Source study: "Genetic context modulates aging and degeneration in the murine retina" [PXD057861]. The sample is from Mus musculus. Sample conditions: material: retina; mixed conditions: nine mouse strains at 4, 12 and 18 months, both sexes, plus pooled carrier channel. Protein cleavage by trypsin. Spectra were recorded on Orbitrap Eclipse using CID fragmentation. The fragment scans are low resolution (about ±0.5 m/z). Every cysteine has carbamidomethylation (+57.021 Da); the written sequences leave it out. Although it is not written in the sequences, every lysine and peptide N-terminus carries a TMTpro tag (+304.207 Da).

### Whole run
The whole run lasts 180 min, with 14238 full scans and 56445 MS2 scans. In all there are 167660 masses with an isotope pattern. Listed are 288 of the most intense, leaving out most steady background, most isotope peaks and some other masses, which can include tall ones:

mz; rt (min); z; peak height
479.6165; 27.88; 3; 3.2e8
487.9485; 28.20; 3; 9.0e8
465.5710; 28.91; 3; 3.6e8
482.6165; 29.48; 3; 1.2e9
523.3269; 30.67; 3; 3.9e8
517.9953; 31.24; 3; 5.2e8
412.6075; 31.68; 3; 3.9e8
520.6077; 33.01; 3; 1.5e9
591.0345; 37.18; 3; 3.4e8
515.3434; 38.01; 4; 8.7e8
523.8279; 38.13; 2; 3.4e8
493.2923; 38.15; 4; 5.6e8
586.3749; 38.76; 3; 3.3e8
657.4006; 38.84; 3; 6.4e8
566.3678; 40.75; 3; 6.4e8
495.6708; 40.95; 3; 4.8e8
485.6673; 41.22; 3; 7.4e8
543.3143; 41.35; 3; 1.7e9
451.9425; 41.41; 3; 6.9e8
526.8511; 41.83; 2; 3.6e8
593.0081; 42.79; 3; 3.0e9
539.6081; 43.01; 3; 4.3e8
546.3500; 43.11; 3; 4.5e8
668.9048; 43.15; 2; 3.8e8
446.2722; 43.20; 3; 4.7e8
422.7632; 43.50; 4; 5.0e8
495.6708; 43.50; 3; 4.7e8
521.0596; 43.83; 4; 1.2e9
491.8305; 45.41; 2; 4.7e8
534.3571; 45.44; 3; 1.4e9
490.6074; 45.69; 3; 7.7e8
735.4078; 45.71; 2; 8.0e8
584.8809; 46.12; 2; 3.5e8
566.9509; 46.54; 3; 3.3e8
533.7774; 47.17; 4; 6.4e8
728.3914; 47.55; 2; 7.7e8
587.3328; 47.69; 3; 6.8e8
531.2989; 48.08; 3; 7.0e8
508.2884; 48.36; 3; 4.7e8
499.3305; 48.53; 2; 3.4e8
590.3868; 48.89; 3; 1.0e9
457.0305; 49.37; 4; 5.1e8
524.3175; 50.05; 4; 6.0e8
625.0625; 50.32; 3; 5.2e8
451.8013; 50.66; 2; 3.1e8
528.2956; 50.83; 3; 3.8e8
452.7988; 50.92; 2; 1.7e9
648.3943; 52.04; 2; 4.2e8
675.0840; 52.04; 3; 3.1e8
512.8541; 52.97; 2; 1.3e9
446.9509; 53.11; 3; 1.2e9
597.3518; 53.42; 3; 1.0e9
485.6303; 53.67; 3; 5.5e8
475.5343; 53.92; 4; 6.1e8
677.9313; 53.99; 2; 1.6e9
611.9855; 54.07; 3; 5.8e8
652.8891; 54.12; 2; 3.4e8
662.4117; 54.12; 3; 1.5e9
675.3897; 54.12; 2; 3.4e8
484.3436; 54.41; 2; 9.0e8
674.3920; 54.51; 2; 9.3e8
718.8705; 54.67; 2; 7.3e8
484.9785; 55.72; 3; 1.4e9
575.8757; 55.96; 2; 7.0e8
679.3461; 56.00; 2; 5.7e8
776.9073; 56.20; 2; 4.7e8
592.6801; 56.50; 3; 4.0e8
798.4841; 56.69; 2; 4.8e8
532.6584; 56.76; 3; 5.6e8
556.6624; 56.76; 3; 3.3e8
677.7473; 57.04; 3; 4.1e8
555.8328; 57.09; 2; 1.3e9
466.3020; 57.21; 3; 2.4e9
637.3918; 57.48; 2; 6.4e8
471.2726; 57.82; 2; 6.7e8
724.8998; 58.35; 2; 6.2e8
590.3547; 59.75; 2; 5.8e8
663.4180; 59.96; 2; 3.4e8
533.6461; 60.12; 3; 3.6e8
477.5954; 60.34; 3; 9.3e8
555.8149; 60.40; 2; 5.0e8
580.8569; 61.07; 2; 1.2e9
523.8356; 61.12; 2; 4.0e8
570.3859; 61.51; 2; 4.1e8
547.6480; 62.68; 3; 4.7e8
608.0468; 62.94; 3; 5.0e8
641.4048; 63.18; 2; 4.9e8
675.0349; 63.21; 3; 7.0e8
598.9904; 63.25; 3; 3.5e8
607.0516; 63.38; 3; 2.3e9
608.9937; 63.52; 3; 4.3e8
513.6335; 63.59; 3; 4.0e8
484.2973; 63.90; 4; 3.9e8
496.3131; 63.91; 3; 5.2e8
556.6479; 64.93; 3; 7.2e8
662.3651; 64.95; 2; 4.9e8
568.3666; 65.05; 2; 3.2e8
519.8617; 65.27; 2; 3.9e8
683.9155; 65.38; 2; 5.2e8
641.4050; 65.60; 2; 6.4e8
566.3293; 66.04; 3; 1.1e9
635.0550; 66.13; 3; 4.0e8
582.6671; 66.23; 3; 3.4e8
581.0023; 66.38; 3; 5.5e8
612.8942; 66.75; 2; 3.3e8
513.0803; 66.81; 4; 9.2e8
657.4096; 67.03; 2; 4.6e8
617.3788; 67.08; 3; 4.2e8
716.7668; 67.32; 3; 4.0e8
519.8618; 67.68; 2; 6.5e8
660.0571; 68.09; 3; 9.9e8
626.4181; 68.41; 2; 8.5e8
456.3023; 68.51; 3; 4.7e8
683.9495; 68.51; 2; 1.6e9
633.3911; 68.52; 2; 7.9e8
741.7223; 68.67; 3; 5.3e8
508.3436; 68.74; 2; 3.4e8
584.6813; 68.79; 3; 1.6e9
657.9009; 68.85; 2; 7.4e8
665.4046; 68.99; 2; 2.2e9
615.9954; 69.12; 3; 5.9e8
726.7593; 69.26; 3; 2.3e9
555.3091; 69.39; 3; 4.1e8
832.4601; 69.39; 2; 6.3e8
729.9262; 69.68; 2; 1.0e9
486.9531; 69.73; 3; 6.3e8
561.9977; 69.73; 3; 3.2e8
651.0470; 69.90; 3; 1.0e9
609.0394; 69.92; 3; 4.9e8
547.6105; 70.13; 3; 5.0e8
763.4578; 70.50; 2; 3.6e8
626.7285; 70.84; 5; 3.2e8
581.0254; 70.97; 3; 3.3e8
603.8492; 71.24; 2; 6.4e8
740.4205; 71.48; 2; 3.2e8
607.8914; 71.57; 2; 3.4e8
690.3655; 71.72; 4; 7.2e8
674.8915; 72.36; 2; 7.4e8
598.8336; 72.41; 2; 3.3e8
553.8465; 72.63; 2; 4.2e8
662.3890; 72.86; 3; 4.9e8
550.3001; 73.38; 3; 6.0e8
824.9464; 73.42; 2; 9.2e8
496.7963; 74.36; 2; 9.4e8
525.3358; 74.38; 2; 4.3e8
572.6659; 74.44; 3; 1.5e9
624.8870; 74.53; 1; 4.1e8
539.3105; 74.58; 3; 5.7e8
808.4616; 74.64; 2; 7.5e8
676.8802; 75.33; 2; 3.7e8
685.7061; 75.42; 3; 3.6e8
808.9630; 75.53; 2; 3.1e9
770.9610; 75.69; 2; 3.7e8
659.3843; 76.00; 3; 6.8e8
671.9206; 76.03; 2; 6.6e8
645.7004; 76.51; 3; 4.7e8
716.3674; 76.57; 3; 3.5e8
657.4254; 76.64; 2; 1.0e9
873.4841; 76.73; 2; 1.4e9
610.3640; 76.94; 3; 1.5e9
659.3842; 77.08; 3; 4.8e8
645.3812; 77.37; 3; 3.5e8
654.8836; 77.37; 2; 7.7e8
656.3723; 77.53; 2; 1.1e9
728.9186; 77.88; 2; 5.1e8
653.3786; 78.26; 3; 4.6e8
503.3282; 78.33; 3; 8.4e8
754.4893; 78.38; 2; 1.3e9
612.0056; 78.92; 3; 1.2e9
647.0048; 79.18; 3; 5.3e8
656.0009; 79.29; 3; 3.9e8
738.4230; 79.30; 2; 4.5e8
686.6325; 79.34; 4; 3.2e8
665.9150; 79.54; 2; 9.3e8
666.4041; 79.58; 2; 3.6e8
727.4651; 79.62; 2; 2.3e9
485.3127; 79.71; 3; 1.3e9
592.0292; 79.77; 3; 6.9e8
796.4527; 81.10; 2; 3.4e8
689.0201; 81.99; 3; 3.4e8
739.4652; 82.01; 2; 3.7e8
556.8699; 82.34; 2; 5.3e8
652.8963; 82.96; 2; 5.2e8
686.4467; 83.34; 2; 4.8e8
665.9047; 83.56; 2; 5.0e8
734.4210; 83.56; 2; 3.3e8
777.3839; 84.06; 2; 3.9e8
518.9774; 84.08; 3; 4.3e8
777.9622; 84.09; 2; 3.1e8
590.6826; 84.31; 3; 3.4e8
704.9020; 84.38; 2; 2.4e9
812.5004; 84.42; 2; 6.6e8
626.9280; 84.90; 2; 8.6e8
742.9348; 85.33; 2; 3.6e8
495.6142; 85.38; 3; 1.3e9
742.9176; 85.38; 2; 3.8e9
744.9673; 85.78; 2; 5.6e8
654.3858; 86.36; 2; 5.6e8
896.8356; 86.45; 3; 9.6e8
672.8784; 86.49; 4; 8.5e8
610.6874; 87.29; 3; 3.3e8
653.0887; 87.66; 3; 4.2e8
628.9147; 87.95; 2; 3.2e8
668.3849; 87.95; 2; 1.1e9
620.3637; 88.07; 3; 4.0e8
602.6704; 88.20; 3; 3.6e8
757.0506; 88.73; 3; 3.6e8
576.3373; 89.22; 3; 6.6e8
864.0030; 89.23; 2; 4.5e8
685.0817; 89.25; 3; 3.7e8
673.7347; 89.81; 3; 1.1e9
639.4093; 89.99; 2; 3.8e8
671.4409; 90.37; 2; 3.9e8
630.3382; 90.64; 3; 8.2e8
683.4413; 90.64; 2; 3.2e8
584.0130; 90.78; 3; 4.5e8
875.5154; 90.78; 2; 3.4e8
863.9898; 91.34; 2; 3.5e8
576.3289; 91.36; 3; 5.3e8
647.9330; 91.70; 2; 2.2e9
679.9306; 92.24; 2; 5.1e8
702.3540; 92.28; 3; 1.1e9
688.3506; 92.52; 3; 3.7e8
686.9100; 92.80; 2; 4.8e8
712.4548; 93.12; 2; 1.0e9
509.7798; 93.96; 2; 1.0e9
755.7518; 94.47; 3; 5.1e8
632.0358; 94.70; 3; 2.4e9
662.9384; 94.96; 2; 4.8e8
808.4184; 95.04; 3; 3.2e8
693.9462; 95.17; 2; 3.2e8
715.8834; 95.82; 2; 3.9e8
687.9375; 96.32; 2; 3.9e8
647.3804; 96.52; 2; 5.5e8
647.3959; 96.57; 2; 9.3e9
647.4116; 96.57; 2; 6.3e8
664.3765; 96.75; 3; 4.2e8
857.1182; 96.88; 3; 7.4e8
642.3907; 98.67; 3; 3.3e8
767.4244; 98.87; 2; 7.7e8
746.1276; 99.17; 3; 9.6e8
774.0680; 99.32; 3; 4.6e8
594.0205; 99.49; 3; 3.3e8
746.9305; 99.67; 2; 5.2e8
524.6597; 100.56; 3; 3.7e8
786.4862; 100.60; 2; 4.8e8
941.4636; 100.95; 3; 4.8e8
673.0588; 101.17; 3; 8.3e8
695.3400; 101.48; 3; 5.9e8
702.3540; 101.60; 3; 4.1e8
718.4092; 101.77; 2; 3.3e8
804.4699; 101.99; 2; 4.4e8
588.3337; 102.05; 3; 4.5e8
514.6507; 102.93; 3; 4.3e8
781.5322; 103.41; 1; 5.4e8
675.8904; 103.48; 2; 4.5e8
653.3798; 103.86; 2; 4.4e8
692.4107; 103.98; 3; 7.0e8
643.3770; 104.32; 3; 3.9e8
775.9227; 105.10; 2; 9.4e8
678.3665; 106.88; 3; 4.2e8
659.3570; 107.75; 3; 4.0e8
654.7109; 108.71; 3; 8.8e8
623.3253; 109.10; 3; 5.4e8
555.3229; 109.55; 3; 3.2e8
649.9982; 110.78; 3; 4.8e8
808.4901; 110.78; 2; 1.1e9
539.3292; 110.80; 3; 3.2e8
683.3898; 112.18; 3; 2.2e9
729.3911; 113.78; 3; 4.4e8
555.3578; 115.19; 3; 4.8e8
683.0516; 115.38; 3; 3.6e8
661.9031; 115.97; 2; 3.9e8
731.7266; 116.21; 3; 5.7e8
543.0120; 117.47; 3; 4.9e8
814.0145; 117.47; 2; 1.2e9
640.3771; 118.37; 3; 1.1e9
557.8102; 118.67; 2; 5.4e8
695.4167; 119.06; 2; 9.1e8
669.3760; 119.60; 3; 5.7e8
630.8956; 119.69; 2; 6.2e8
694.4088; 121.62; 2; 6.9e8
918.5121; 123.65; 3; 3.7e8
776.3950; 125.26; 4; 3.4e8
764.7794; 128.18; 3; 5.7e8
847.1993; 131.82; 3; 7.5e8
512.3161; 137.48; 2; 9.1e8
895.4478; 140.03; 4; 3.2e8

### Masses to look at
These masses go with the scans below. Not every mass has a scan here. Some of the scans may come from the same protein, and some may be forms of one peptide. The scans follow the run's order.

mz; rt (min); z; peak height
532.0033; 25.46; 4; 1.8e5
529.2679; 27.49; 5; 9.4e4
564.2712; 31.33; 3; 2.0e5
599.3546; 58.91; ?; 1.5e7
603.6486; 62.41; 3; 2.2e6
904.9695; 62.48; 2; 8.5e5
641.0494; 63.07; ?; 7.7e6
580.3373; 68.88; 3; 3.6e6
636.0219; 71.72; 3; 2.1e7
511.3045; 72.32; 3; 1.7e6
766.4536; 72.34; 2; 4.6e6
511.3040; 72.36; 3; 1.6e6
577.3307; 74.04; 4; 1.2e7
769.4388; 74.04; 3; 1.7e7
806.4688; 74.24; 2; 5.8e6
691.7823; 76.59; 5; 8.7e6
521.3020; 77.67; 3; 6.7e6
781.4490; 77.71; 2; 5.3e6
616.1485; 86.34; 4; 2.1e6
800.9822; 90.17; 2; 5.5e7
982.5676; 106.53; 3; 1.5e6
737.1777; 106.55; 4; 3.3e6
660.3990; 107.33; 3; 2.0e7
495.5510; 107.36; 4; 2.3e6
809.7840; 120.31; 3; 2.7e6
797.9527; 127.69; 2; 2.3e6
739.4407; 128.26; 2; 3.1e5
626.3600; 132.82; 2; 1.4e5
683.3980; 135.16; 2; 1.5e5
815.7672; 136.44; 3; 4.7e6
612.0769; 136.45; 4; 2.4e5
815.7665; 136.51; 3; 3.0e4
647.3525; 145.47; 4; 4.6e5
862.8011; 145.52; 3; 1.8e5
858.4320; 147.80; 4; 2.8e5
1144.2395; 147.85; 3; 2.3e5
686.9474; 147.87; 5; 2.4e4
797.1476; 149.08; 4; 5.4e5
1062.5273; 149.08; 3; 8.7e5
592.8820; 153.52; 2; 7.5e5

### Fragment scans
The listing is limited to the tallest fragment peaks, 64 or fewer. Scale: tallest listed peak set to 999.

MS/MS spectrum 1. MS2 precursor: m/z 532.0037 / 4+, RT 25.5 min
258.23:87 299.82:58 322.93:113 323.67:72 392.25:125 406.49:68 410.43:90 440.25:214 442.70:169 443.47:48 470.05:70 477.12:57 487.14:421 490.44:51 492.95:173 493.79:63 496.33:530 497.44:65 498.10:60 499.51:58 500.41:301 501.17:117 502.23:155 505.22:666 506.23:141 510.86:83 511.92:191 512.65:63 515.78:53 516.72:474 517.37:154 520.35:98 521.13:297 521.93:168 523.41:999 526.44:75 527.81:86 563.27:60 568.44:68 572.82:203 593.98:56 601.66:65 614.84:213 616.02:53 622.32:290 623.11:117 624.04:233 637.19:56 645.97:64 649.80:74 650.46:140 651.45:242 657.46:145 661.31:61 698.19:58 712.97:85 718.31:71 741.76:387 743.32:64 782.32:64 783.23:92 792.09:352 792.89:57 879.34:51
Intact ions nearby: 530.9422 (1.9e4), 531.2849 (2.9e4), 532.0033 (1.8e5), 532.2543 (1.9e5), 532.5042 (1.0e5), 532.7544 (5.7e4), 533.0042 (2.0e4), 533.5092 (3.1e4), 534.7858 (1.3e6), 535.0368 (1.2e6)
Assigned peaks:
392.25 y3 +CGR
521.13 y4 +E
622.32 y5 +T
782.32 y6 +C
879.34 y7 +P
440.25 y7++
712.97 y11++
741.76 y12++ +G
792.09 y13++ +T
406.49 b1 +T
322.93 b3++ +HT
624.04 b8++
502.23 b10+++ +PC
614.84 b8-H2O++
527.81 prec-H2O++++
Possible identities:
  THTGERPYPCTECGR 99%

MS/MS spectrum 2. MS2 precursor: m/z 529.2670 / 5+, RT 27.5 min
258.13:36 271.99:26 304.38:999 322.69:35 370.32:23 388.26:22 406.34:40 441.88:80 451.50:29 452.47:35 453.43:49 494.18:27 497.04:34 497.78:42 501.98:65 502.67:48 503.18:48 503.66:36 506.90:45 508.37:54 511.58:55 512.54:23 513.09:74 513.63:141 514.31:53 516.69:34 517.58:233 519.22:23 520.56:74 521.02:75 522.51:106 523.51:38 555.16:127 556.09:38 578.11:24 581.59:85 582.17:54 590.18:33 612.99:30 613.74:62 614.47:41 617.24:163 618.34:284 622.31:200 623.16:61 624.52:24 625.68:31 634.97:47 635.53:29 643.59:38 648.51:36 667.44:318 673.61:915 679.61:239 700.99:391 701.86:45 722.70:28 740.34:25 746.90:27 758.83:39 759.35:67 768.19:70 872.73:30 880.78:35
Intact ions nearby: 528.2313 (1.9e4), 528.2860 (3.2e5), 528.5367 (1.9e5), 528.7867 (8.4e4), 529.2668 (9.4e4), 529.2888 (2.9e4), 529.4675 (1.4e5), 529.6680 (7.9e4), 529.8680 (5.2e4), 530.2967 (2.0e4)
Assigned peaks:
304.38 y2++ +KR
441.88 y4++ +CD
555.16 y6++ +PE
667.44 y13+++
700.99 y14+++ +T
406.34 b1 +T
679.61 b14+++ or b9-NH3++
Possible identities:
  THTGERPYQCPECDKR 95%

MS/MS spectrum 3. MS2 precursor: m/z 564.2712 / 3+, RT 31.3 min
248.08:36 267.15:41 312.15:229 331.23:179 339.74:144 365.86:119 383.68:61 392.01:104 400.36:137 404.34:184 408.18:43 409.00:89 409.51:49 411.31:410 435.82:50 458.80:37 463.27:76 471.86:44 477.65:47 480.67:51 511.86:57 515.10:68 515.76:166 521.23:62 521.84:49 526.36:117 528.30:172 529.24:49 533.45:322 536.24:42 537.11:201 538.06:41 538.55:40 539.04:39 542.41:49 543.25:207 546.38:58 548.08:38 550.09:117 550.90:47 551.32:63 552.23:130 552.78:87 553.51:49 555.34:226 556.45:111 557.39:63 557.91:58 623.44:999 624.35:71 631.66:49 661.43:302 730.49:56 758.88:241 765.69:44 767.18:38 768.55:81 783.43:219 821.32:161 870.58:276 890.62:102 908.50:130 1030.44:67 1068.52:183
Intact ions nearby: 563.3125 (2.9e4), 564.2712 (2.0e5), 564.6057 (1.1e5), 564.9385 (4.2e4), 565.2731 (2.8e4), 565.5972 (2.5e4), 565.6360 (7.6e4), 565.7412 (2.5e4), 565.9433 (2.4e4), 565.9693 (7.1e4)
Assigned peaks:
411.31 y3 +VHR
526.36 y4 +D
623.44 y5 +P
783.43 y6 +C
870.58 y7 +S
435.82 y7++
1030.44 y8 +C
515.76 y8++
404.34 b1 +V
533.45 b2 +E
661.43 b3 +Q
331.23 b3++
821.32 b4 +C
908.50 b5 +S
1068.52 b6 +C
758.88 b10++
312.15 y2 or y5++
624.35 y5 13C
Possible identities:
  VEQCSCPDVHR 99%

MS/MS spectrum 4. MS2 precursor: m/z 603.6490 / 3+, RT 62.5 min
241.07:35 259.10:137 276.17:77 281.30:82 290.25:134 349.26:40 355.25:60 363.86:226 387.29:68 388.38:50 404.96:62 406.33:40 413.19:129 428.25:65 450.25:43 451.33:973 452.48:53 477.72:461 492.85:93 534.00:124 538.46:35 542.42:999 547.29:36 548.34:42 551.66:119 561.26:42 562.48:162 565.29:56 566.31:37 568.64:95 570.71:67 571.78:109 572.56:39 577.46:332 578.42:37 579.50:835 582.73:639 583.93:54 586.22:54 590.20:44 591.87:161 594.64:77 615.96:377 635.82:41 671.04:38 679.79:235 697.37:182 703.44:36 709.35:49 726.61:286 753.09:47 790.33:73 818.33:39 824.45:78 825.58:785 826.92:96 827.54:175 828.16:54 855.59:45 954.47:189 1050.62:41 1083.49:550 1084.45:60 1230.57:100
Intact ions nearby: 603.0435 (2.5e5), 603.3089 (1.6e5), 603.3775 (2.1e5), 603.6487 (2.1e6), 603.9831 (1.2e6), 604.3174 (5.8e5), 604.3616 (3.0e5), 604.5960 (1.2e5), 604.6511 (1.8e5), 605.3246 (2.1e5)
Assigned peaks:
451.33 y1 +K
579.50 y2 +Q
290.25 y2++
726.61 y3 +F
363.86 y3++
855.59 y4 +E
428.25 y4++
492.85 y5++ +E
697.37 b3 +NDY
825.58 b4 +Q
413.19 b4++
954.47 b5 +E
477.72 b5++
1083.49 b6 +E
542.42 b6++
1230.57 b7 +F
615.96 b7++
679.79 b8++ +Q
452.48 y1 13C
1084.45 b6 13C
Possible identities:
  NDYQEEFQK 99%

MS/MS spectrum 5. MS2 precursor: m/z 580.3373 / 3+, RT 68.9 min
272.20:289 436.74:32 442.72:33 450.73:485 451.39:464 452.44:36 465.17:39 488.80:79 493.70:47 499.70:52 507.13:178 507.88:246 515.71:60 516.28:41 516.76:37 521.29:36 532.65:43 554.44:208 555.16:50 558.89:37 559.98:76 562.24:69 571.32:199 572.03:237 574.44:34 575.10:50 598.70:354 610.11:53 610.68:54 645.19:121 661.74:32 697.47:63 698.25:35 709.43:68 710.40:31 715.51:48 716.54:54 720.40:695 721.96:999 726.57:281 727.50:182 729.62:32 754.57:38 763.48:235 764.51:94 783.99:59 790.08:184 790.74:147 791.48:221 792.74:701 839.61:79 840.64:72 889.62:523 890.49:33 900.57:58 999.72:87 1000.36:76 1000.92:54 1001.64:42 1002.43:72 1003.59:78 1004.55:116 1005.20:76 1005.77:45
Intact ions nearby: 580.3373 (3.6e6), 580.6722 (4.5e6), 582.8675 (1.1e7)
Assigned peaks:
451.39 y1 +K
726.57 y3 +QF
839.61 y4 +L
610.11 y7++ +IEH
521.29 b2 +SE
763.48 b4 +IE
900.57 b5 +H
450.73 b5++
507.13 b6++ +L
571.32 b7++ +Q
645.19 b8++ +F
709.43 y3-NH3
452.44 y1 13C
710.40 y3-NH3 13C
764.51 b4 13C
Possible identities:
  SEIEHLQFK 98%

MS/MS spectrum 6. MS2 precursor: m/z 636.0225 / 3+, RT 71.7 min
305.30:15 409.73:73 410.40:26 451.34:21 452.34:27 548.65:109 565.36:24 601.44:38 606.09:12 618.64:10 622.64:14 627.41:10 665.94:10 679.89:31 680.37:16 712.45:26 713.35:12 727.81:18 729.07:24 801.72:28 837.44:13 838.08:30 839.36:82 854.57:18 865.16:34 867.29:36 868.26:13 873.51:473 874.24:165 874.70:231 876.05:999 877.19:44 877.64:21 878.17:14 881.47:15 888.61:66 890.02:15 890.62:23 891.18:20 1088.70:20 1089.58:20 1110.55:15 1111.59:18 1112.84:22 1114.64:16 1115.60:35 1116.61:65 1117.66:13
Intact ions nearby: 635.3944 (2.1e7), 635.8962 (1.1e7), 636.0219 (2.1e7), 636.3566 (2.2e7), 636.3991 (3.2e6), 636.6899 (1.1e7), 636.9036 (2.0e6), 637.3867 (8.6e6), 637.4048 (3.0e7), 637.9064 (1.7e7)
Assigned peaks:
451.34 y1 +K
409.73 y4++ +NRP
452.34 b1 +F
565.36 b2 +L
712.45 b3 +F
679.89 b8++
713.35 b3 13C
Possible identities:
  FLFCSENRPK 75%
  none of these 25%

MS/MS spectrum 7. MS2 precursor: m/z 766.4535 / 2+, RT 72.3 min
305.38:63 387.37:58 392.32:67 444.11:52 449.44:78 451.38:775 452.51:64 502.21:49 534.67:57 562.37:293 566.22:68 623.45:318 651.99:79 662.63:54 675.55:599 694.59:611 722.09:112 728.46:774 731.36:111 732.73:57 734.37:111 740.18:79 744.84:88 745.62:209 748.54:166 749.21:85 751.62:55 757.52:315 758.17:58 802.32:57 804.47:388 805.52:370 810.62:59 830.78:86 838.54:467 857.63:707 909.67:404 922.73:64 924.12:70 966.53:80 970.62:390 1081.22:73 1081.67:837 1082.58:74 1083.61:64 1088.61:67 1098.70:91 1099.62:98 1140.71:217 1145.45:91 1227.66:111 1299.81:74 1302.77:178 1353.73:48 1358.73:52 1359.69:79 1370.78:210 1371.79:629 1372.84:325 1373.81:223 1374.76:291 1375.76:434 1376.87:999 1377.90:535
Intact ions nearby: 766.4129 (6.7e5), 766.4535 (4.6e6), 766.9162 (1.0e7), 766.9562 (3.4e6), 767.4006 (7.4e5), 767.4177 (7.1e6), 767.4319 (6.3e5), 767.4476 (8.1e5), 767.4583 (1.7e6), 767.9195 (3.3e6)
Assigned peaks:
451.38 y1 +K
623.45 y3 +GD
694.59 y4 +A
857.63 y5 +Y
970.62 y6 +L
1140.71 y8 +GL
392.32 b1 +S
449.44 b2 +G
562.37 b3 +L
675.55 b4 +L
838.54 b5 +Y
909.67 b6 +A
966.53 b7 +G
1081.67 b8 +D
810.62 a5
757.52 prec-H2O++
452.51 y1 13C
1082.58 b8 13C
Possible identities:
  SGLLYAGDK 99%

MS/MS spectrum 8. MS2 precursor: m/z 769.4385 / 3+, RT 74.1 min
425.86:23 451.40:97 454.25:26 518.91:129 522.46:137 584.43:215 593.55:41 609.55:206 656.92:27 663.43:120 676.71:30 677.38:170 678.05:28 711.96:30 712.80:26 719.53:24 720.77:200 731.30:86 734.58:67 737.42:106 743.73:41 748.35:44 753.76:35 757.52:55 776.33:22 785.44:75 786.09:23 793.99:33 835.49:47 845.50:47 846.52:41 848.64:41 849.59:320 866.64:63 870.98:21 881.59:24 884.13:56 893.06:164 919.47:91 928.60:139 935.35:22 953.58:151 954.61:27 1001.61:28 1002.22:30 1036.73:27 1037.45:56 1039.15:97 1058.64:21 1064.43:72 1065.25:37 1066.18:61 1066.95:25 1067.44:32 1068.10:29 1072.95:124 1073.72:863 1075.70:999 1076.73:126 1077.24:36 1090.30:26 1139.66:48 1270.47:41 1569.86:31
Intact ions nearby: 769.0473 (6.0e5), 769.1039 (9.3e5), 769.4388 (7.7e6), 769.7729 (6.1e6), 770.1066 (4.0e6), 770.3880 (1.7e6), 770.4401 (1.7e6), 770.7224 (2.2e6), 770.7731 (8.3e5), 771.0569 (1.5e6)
Assigned peaks:
451.40 y1 +K
522.46 y2 +A
609.55 y3 +S
737.42 y4 +Q
866.64 y5 +E
953.58 y6 +S
1139.66 y7 +W
425.86 b2++ +KL
1036.73 b4 +GE
518.91 b4++
584.43 b5++ +M
677.38 b6++ +W
849.59 b9++ +SEQ
893.06 b10++ +S
928.60 b11++ +A
719.53 y4-H2O
848.64 y5-H2O
919.47 b11-H2O++
954.61 y6 13C
Possible identities:
  KLGEMWSEQSAK 99%

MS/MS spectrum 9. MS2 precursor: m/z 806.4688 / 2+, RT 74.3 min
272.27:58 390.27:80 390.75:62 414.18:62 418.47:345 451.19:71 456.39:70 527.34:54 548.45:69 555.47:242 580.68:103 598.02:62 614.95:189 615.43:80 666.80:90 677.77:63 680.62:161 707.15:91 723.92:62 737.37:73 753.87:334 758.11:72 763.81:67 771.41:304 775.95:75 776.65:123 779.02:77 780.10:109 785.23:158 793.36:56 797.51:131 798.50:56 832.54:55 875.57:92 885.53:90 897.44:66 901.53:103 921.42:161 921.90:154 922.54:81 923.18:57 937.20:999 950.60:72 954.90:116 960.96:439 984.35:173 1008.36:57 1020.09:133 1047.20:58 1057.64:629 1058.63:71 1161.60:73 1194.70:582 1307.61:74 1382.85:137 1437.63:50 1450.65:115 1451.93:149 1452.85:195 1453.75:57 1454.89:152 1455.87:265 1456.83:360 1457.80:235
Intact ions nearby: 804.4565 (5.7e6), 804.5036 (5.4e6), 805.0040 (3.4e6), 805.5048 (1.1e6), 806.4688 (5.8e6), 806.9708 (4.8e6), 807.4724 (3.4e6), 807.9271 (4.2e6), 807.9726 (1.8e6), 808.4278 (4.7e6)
Assigned peaks:
832.54 y7
960.96 y8 +Q
1057.64 y9 +P
1194.70 y10 +H
555.47 b2 +IH
390.27 a1
527.34 a2
418.47 b1 or y3
797.51 prec-H2O++
1058.63 y9 13C
Possible identities:
  IHPQTIISGWR 95%

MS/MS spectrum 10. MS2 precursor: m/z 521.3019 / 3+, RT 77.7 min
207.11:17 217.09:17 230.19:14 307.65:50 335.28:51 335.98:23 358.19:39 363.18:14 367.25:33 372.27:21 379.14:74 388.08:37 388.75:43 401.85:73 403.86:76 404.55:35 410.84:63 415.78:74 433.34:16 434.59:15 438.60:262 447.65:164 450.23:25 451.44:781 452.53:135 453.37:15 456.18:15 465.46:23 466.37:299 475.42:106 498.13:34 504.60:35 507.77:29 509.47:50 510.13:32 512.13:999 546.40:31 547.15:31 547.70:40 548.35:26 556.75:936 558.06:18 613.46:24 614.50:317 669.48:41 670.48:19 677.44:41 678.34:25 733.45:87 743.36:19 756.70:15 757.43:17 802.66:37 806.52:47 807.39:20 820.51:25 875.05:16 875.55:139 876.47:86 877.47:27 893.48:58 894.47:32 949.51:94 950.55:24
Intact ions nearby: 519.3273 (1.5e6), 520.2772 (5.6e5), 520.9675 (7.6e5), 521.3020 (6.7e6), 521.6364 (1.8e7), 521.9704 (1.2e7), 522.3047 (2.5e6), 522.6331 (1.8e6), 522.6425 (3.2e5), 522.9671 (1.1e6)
Assigned peaks:
451.44 y1 +K
669.48 y3 +FA
335.28 y3++
475.42 b2 +AV
546.40 b3 +A
677.44 b4 +M
806.52 b5 +E
403.86 b5++
893.48 b6 +S
447.65 b6++
556.75 b8++ +FA
875.55 b6-H2O
438.60 b6-H2O++
512.13 b7-H2O++
452.53 y1 13C
670.48 y3 13C
807.39 b5 13C
876.47 b6-H2O 13C
894.47 b6 13C
Possible identities:
  AVAMESFAK 99%

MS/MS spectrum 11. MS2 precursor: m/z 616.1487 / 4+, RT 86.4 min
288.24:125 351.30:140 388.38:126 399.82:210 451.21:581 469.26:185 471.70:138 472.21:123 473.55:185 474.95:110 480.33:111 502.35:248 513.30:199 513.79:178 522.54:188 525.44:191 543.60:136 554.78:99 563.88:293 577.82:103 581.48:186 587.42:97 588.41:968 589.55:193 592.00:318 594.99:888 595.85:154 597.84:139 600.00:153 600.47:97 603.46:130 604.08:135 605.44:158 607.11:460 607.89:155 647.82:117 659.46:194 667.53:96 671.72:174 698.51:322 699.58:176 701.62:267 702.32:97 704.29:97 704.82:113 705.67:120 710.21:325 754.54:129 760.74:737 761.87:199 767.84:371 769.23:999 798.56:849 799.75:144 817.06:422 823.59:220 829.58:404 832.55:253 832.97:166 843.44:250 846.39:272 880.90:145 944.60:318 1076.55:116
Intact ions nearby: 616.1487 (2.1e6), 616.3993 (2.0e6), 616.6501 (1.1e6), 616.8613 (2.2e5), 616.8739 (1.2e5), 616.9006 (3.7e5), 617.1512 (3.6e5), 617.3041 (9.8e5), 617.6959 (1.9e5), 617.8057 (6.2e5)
Assigned peaks:
451.21 y1 +K
798.56 y4 +PIH
399.82 y4++
659.46 y6++ +SK
710.21 y7++ +T
760.74 y8++ +T
817.06 y9++ +I
829.58 b5
522.54 b7++ +IT
832.55 b10++ +TSK
823.59 b10-H2O++
351.30 y3++ or b4++
588.41 y2 or b3
799.75 y4 13C
Possible identities:
  LGLIQITTSKPIHK 99%

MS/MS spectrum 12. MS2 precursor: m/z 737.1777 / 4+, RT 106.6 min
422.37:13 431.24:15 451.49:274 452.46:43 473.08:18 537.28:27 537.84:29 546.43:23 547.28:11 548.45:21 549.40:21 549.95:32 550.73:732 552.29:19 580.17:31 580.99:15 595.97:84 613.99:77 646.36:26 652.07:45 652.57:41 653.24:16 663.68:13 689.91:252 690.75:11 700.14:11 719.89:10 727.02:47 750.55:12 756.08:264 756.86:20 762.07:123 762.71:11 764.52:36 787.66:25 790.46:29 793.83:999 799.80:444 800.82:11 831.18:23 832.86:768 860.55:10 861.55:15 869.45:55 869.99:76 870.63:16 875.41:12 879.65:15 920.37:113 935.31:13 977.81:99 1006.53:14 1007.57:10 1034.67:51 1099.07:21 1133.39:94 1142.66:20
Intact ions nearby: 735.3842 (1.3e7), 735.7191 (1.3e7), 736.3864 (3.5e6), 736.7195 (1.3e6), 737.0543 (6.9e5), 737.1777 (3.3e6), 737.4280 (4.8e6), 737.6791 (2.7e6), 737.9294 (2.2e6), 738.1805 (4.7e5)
Assigned peaks:
451.49 y1 +K
920.37 b11++
977.81 b12++ +D
646.36 y3-NH3
595.97 b8++ or y8-H2O++
1133.39 b15-H2O++ or b15-NH3++
452.46 y1 13C
Possible identities:
  ELNTVTEVDKTDLESLVK 99%

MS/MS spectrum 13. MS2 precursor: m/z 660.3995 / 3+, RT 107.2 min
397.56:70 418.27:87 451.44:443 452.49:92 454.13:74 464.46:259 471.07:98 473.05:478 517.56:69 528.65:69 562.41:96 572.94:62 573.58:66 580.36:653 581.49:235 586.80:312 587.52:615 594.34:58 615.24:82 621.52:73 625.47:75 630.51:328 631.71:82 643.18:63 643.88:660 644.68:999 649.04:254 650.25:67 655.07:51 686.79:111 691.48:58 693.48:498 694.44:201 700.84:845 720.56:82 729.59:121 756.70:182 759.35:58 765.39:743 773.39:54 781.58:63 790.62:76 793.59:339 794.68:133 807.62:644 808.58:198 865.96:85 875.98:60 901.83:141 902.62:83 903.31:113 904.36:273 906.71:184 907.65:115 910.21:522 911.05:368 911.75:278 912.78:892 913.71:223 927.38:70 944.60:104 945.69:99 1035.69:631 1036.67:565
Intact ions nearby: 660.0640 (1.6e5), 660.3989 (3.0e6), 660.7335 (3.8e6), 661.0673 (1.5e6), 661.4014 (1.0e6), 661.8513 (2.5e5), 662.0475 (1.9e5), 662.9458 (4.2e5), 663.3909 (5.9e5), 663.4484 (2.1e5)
Assigned peaks:
451.44 y1 +K
580.36 y2 +E
693.48 y3 +L
807.62 y4 +N
944.60 y5 +H
473.05 y5++
781.58 y10++
418.27 b1 +L
517.56 b2 +V
630.51 b3 +L
793.59 b4 +Y
906.71 b5 +L
1035.69 b6 +E
586.80 b7++ +H
643.88 b8++ +N
700.84 b9++ +L
765.39 b10++ +E
562.41 y2-H2O
691.48 b9-H2O++
452.49 y1 13C
581.49 y2 13C
631.71 b3 13C
694.44 y3 13C
794.68 b4 13C
808.58 y4 13C
907.65 b5 13C
Possible identities:
  LVLYLEHNLEK 99%

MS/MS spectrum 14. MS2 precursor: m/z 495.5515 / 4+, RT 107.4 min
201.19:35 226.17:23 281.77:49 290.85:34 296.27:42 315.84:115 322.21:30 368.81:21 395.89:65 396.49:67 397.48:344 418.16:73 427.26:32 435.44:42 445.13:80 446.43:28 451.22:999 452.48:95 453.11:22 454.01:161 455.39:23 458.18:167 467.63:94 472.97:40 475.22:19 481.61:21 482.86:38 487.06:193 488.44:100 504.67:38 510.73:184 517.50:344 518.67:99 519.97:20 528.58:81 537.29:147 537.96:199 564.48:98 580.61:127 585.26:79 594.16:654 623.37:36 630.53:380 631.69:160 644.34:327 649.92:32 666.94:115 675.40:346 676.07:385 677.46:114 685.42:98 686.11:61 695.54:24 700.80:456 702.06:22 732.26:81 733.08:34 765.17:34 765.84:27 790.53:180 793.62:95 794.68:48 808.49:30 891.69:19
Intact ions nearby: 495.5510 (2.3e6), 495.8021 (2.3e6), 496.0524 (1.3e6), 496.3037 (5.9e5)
The same neutral mass as scan 13, in a different charge state and at about the same time. Recurring here: that scan's b3, b4, b8++, b9++, b10++, y1, y2 and y5++.
Assigned peaks:
451.22 y1 +K
580.61 y2 +E
472.97 y5++ +HNL
537.29 y6++ +E
594.16 y7++ +L
675.40 y8++ +Y
732.26 y9++ +L
488.44 y9+++
517.50 b2 +LV
630.53 b3 +L
793.62 b4 +Y
397.48 b4++
454.01 b5++ +L
644.34 b8++ +EHN
700.80 b9++ +L
765.17 b10++ +E
790.53 y4-NH3
528.58 y6-H2O++
315.84 y5+++ or b3++
631.69 b3 13C
794.68 b4 13C
Possible identities:
  LVLYLEHNLEK 99%

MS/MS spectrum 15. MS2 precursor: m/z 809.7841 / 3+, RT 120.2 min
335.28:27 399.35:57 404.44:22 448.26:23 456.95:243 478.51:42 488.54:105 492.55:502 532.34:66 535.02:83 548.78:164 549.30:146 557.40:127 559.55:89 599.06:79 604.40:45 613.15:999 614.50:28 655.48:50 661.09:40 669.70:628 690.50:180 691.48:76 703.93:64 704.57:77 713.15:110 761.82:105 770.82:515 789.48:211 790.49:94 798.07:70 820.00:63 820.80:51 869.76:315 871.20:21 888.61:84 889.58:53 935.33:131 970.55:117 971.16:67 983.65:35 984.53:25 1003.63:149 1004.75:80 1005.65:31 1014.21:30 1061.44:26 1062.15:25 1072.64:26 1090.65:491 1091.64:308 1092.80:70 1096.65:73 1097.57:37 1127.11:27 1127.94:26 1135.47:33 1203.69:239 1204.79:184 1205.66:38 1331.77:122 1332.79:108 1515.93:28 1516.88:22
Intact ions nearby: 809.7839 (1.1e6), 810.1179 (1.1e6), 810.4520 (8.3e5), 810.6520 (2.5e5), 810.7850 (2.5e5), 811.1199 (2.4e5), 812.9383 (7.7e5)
Assigned peaks:
488.54 y4
559.55 y5 +A
690.50 y6 +M
789.48 y7 +V
888.61 y8 +V
1003.63 y9 +D
1090.65 y10 +S
1203.69 y11 +I
1331.77 y12 +Q
1515.93 y14 +AL
404.44 b1 +V
532.34 b2 +Q
335.28 b3++ +H
399.35 b4++ +Q
456.95 b5++ +D
983.65 b6 +A
492.55 b6++
1096.65 b7 +L
548.78 b7++
613.15 b8++ +Q
669.70 b9++ +I
713.15 b10++ +S
770.82 b11++ +D
820.00 b12++ +V
869.76 b13++ +V
935.33 b14++ +M
970.55 b15++ +A
1014.21 b16++ +S
1127.11 b18++ +LL
1072.64 y10-H2O
871.20 y16-H2O++
703.93 b10-H2O++
691.48 y6 13C
790.49 y7 13C
889.58 y8 13C
984.53 b6 13C
1004.75 y9 13C
1091.64 y10 13C
1097.57 b7 13C
1204.79 y11 13C
1332.79 y12 13C
1516.88 y14 13C
Possible identities:
  VQHQDALQISDVVMASLLR 99%

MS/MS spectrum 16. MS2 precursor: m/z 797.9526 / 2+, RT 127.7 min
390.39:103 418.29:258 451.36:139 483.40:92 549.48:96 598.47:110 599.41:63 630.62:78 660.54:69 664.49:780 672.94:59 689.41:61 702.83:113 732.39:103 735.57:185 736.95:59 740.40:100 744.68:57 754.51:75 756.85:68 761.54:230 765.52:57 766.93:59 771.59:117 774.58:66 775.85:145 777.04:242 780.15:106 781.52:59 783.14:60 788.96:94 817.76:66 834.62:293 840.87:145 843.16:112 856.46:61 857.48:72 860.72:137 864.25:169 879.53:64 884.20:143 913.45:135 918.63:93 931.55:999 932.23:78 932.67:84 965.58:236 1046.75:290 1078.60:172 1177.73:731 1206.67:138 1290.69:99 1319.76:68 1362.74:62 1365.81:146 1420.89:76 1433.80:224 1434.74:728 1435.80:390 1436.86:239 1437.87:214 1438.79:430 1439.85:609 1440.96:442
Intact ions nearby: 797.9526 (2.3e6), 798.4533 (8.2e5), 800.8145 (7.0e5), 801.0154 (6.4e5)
Assigned peaks:
630.62 y5
761.54 y6 +M
860.72 y7 +V
931.55 y8 +A
1046.75 y9 +D
1177.73 y10 +M
418.29 b1 +L
549.48 b2 +M
664.49 b3 +D
735.57 b4 +A
834.62 b5 +V
965.58 b6 +M
1078.60 b7 +L
1206.67 b8 +Q
1319.76 b9 +L
1420.89 b10 +T
744.68 y6-NH3
390.39 a1
788.96 prec-H2O++
Possible identities:
  LMDAVMLQLTR 99%

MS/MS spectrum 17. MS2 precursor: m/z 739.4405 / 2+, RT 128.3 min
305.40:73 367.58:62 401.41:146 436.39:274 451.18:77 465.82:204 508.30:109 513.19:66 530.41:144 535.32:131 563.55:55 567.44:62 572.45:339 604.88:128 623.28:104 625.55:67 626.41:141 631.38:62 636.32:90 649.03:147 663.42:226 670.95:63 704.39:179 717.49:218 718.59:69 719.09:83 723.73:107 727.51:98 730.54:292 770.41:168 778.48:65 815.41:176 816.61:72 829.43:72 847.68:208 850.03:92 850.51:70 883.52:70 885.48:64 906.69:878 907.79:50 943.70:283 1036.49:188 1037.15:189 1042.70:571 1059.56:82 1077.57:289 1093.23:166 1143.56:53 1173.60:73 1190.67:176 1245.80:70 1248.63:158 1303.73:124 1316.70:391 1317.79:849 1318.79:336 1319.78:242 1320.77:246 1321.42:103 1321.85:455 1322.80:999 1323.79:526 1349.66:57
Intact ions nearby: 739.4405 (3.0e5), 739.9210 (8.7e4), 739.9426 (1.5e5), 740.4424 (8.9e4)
Assigned peaks:
401.41 y3 +LLR
530.41 y4 +E
631.38 y5 +T
815.41 y7 +AL
943.70 y8 +Q
1042.70 y9 +V
436.39 b1 +M
535.32 b2 +V
663.42 b3 +Q
847.68 b5 +AL
1077.57 b7 +TE
1190.67 b8 +L
1303.73 b9 +L
727.51 y6-NH3
717.49 b4-NH3
829.43 b5-H2O
1059.56 b7-H2O
1173.60 b8-NH3
730.54 prec-H2O++
718.59 b4-NH3 13C
Possible identities:
  MVQALTELLR 99%

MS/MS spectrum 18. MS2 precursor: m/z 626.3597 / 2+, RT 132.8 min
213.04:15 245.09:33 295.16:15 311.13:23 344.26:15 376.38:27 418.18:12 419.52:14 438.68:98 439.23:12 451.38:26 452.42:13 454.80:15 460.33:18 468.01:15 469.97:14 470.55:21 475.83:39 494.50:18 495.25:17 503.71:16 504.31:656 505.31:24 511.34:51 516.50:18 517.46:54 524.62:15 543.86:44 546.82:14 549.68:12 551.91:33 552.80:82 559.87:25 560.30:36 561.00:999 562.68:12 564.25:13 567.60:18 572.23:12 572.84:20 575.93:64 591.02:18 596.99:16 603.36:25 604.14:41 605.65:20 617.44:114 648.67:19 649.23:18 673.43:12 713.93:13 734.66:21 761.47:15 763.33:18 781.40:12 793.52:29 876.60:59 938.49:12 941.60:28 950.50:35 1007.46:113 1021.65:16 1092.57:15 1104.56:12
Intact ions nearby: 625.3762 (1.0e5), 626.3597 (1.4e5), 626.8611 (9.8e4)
Assigned peaks:
245.09 y2 +LL
504.31 b3 +AAG
603.36 b4 +V
1007.46 b7 +CLM
617.44 prec-H2O++
505.31 b3 13C
Possible identities:
  AAGVCLMLL 95%

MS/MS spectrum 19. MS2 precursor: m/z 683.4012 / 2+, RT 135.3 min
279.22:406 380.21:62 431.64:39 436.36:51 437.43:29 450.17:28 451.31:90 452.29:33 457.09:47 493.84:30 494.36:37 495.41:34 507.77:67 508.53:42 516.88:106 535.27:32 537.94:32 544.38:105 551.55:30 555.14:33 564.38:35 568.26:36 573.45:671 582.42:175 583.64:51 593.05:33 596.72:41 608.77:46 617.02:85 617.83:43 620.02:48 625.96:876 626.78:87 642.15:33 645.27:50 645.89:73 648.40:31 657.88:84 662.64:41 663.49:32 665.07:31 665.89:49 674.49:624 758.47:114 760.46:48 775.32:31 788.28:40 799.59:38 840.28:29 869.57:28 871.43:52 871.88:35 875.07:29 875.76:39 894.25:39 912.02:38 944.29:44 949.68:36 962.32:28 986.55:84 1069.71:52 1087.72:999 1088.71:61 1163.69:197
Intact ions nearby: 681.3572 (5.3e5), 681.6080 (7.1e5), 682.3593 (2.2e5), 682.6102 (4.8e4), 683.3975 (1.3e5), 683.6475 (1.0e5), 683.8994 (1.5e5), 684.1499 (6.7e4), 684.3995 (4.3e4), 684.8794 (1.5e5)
Assigned peaks:
279.22 y2 +PY
380.21 y3 +T
758.47 b4
986.55 b6 +LD
1087.72 b7 +T
1069.71 b7-H2O
674.49 prec-H2O++
1088.71 b7 13C
Possible identities:
  LLQVLDTPY 95%

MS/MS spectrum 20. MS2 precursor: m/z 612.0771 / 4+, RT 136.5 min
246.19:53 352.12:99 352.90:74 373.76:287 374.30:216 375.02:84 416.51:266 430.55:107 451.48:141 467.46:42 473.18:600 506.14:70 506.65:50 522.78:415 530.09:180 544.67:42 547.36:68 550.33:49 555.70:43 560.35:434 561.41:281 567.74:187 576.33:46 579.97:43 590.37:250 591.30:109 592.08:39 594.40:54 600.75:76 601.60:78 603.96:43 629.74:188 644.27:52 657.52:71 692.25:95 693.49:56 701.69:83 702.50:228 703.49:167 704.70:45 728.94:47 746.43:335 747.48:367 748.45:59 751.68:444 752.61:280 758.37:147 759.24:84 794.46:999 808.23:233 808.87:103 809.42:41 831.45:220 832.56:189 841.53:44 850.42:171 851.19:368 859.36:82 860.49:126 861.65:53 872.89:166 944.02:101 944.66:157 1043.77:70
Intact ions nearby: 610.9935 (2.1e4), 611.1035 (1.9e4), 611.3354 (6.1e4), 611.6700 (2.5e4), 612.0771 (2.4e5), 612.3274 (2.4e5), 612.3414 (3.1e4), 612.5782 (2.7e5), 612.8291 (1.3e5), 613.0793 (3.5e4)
Assigned peaks:
246.19 y2 +AR
374.30 y3 +Q
560.35 y4 +W
746.43 y5 +W
373.76 y5++
859.36 y6 +L
430.55 y6++
751.68 y12++
808.23 y13++ +I
590.37 b3 +GDI
831.45 b5 +LQ
944.66 b6 +I
1043.77 b7 +V
758.37 b11++
850.42 b13++ +AL
591.30 b3 13C
Possible identities:
  GDILQIVDQNDALWWQAR 99%

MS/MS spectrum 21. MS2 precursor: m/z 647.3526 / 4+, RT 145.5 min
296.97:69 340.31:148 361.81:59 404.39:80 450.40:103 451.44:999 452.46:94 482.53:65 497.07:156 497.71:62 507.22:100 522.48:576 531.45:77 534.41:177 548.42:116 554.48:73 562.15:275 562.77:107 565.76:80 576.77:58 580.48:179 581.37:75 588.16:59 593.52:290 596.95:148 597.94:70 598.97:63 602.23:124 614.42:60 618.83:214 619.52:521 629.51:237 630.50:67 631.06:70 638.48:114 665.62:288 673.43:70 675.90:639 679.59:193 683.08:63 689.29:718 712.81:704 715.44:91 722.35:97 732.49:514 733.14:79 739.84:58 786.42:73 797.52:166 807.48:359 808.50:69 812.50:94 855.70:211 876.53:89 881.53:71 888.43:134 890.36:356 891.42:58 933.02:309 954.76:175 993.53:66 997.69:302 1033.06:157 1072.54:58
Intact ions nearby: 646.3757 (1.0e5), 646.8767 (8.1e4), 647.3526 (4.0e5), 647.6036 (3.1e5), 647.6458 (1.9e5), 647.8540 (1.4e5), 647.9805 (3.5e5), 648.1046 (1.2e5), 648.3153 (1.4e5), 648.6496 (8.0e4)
Assigned peaks:
451.44 y1 +K
522.48 y2 +A
593.52 y3 +A
361.81 y4++ +E
482.53 y6++ +QL
618.83 y8++ +LC
797.52 y11++ +DEL
890.36 y12++ +W
954.76 y13++ +Q
580.48 b2 +QF
679.59 b3 +V
340.31 b3++
807.48 b4 +Q
404.39 b4++
993.53 b5 +W
732.49 b9++
812.50 b10++ +C
876.53 b11++ +Q
933.02 b12++ +L
997.69 b13++ +E
1033.06 b14++ +A
881.53 y12-H2O++
452.46 y1 13C
581.37 b2 13C
808.50 b4 13C
Possible identities:
  QFVQWDELLCQLEAAK 99%

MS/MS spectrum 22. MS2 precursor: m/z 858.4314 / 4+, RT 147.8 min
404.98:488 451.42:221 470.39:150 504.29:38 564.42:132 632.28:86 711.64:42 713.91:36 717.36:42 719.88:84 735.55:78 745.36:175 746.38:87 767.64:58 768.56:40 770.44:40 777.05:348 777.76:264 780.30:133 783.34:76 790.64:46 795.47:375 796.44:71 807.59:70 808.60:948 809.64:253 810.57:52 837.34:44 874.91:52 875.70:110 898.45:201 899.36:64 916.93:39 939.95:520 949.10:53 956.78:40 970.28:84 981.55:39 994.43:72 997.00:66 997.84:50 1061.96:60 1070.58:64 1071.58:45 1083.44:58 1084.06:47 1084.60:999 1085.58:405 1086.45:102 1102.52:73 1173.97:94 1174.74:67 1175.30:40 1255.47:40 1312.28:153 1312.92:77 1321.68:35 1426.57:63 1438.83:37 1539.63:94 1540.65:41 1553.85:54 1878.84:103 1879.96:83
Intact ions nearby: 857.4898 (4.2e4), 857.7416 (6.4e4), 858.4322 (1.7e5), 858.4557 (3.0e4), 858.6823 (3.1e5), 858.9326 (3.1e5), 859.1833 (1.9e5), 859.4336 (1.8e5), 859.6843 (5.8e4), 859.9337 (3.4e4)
Assigned peaks:
451.42 y1 +K
564.42 y2 +L
711.64 y3 +F
808.60 y4 +P
404.98 y4++
777.05 y11++
997.00 y15++
1173.97 y18++ +PQE
735.55 b4
898.45 b5 +Y
1084.60 b6 +W
1553.85 b10
1878.84 b13 +PDI
1312.28 b20++
790.64 y4-H2O
717.36 b4-H2O
939.95 b13++ or y14++
809.64 y4 13C
899.36 b5 13C
1085.58 b6 13C
1879.96 b13 13C
Possible identities:
  AMIDYWPQEDPDIPCMDAGLPFLK 90%

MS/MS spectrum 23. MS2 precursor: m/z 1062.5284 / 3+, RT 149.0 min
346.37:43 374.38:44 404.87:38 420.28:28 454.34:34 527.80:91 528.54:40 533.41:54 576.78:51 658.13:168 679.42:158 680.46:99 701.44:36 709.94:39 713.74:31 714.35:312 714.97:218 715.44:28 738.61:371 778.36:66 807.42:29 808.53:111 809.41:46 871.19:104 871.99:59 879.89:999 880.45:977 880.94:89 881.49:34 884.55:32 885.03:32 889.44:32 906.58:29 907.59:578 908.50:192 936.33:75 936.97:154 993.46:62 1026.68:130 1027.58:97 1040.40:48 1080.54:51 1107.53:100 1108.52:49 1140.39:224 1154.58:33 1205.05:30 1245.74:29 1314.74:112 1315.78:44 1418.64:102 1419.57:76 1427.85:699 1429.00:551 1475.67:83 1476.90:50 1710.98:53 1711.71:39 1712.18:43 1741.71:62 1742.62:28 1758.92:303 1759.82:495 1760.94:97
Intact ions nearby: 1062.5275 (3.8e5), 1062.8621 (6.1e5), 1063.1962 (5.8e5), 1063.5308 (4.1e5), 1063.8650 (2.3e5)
Assigned peaks:
679.42 y5
778.36 y6 +V
993.46 y8 +NT
1107.53 y9 +N
1418.64 y12 +PDV
709.94 y12++
1475.67 y13 +G
738.61 y13++
1758.92 y15 +PW
879.89 y15++
1140.39 y19++
420.28 b1 +D
533.41 b2 +L
808.53 b4 +FQ
907.59 b5 +V
527.80 b6++ +F
1314.74 b8 +PY
658.13 b8++
1427.85 b9 +I
1710.98 b11 +PW
884.55 b12++ +G
871.19 y15-H2O++
1026.68 a6
809.41 b4 13C
908.50 b5 13C
1108.52 y9 13C
1315.78 b8 13C
1419.57 y12 13C
1429.00 b9 13C
Possible identities:
  DLFQVFPYIPWGPDVNNTVCTNER 99%

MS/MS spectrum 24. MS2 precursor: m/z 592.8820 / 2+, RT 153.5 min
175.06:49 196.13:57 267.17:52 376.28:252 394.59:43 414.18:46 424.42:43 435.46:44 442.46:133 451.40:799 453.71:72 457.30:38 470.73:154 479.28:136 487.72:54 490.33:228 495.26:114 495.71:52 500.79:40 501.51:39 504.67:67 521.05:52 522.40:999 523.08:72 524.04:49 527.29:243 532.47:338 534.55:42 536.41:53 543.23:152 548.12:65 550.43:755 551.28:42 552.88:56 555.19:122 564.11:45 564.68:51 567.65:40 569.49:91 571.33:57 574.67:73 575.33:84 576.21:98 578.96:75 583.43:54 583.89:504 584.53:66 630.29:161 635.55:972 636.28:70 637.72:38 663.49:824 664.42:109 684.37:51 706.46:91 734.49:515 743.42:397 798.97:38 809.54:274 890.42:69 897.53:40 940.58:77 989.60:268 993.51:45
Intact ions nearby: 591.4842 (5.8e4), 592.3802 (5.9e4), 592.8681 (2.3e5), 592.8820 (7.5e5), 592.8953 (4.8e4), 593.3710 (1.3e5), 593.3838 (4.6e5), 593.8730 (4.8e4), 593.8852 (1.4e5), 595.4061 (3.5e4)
Assigned peaks: none made
Possible identities: unidentified

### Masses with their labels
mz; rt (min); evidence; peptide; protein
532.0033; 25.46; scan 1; THTGERPYPCTECGR; Znf771
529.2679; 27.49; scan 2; THTGERPYQCPECDKR; Znf771
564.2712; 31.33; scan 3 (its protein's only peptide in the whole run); VEQCSCPDVHR; Sbspon (rests on one peptide)
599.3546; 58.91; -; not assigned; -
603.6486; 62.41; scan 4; NDYQEEFQK; Rnpep
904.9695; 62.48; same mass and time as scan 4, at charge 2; NDYQEEFQK; Rnpep
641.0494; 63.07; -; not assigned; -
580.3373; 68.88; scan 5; SEIEHLQFK; Bbs7
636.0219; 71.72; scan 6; FLFCSENRPK (uncertain); Hmgb2, if the peptide is right
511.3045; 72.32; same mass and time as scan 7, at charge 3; SGLLYAGDK; Mpp4
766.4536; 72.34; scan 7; SGLLYAGDK; Mpp4
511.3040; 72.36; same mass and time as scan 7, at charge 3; SGLLYAGDK; Mpp4
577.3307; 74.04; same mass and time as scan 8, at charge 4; KLGEMWSEQSAK; Hmgb2
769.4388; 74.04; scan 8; KLGEMWSEQSAK; Hmgb2
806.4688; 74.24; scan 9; IHPQTIISGWR; Cct2
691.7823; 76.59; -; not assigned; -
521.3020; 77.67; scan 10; AVAMESFAK; Cct2
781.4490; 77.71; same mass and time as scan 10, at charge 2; AVAMESFAK; Cct2
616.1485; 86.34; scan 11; LGLIQITTSKPIHK; Bbs7
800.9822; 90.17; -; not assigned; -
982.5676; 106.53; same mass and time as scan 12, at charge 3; ELNTVTEVDKTDLESLVK; Prom1
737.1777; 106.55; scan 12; ELNTVTEVDKTDLESLVK; Prom1
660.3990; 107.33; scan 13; LVLYLEHNLEK; Psap
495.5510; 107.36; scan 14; LVLYLEHNLEK; Psap
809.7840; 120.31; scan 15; VQHQDALQISDVVMASLLR; Kpnb1
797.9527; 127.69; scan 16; LMDAVMLQLTR; Rogdi
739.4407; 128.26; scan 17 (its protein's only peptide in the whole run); MVQALTELLR; Kmt2b (rests on one peptide)
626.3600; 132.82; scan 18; AAGVCLMLL; Kpnb1
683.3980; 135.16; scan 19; LLQVLDTPY; Prom1
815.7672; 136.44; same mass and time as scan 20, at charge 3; GDILQIVDQNDALWWQAR; Mpp4
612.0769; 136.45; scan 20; GDILQIVDQNDALWWQAR; Mpp4
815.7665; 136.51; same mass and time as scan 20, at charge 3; GDILQIVDQNDALWWQAR; Mpp4
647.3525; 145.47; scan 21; QFVQWDELLCQLEAAK; Dctn3
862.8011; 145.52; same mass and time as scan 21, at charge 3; QFVQWDELLCQLEAAK; Dctn3
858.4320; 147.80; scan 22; AMIDYWPQEDPDIPCMDAGLPFLK; Mpp4
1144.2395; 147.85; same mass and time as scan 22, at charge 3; AMIDYWPQEDPDIPCMDAGLPFLK; Mpp4
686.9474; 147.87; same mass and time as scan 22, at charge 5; AMIDYWPQEDPDIPCMDAGLPFLK; Mpp4
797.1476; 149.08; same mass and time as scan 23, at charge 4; DLFQVFPYIPWGPDVNNTVCTNER; Rhot1
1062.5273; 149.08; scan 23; DLFQVFPYIPWGPDVNNTVCTNER; Rhot1
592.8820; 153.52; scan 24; not assigned; -

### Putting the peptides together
- Scans 1 and 2: 2 peptides of Zinc finger protein 771 (Znf771, Q8BJ90). These scans cover residues 112-127 and 252-266 of its 317 residues.
- Scans 5 and 11: 2 peptides of BBSome complex member BBS7 (Bbs7, Q8K2G4). These scans cover residues 216-229 and 347-355 of its 715 residues.
- Scans 7, 20 and 22: 3 peptides of MAGUK p55 subfamily member 4 (Mpp4, Q6P7F1). These scans cover residues 190-198 and 248-289 of its 635 residues.
- Scans 9 and 10: 2 peptides of T-complex protein 1 subunit beta (Cct2, P80314). These scans cover residues 121-131 and 433-441 of its 535 residues.
- Scans 12 and 19: 2 peptides of Prominin-1 (Prom1, O54990). These scans cover residues 342-359 and 525-533 of its 867 residues.
- Scans 15 and 18: 2 peptides of Importin subunit beta-1 (Kpnb1, P70168). These scans cover residues 347-355 and 595-613 of its 876 residues.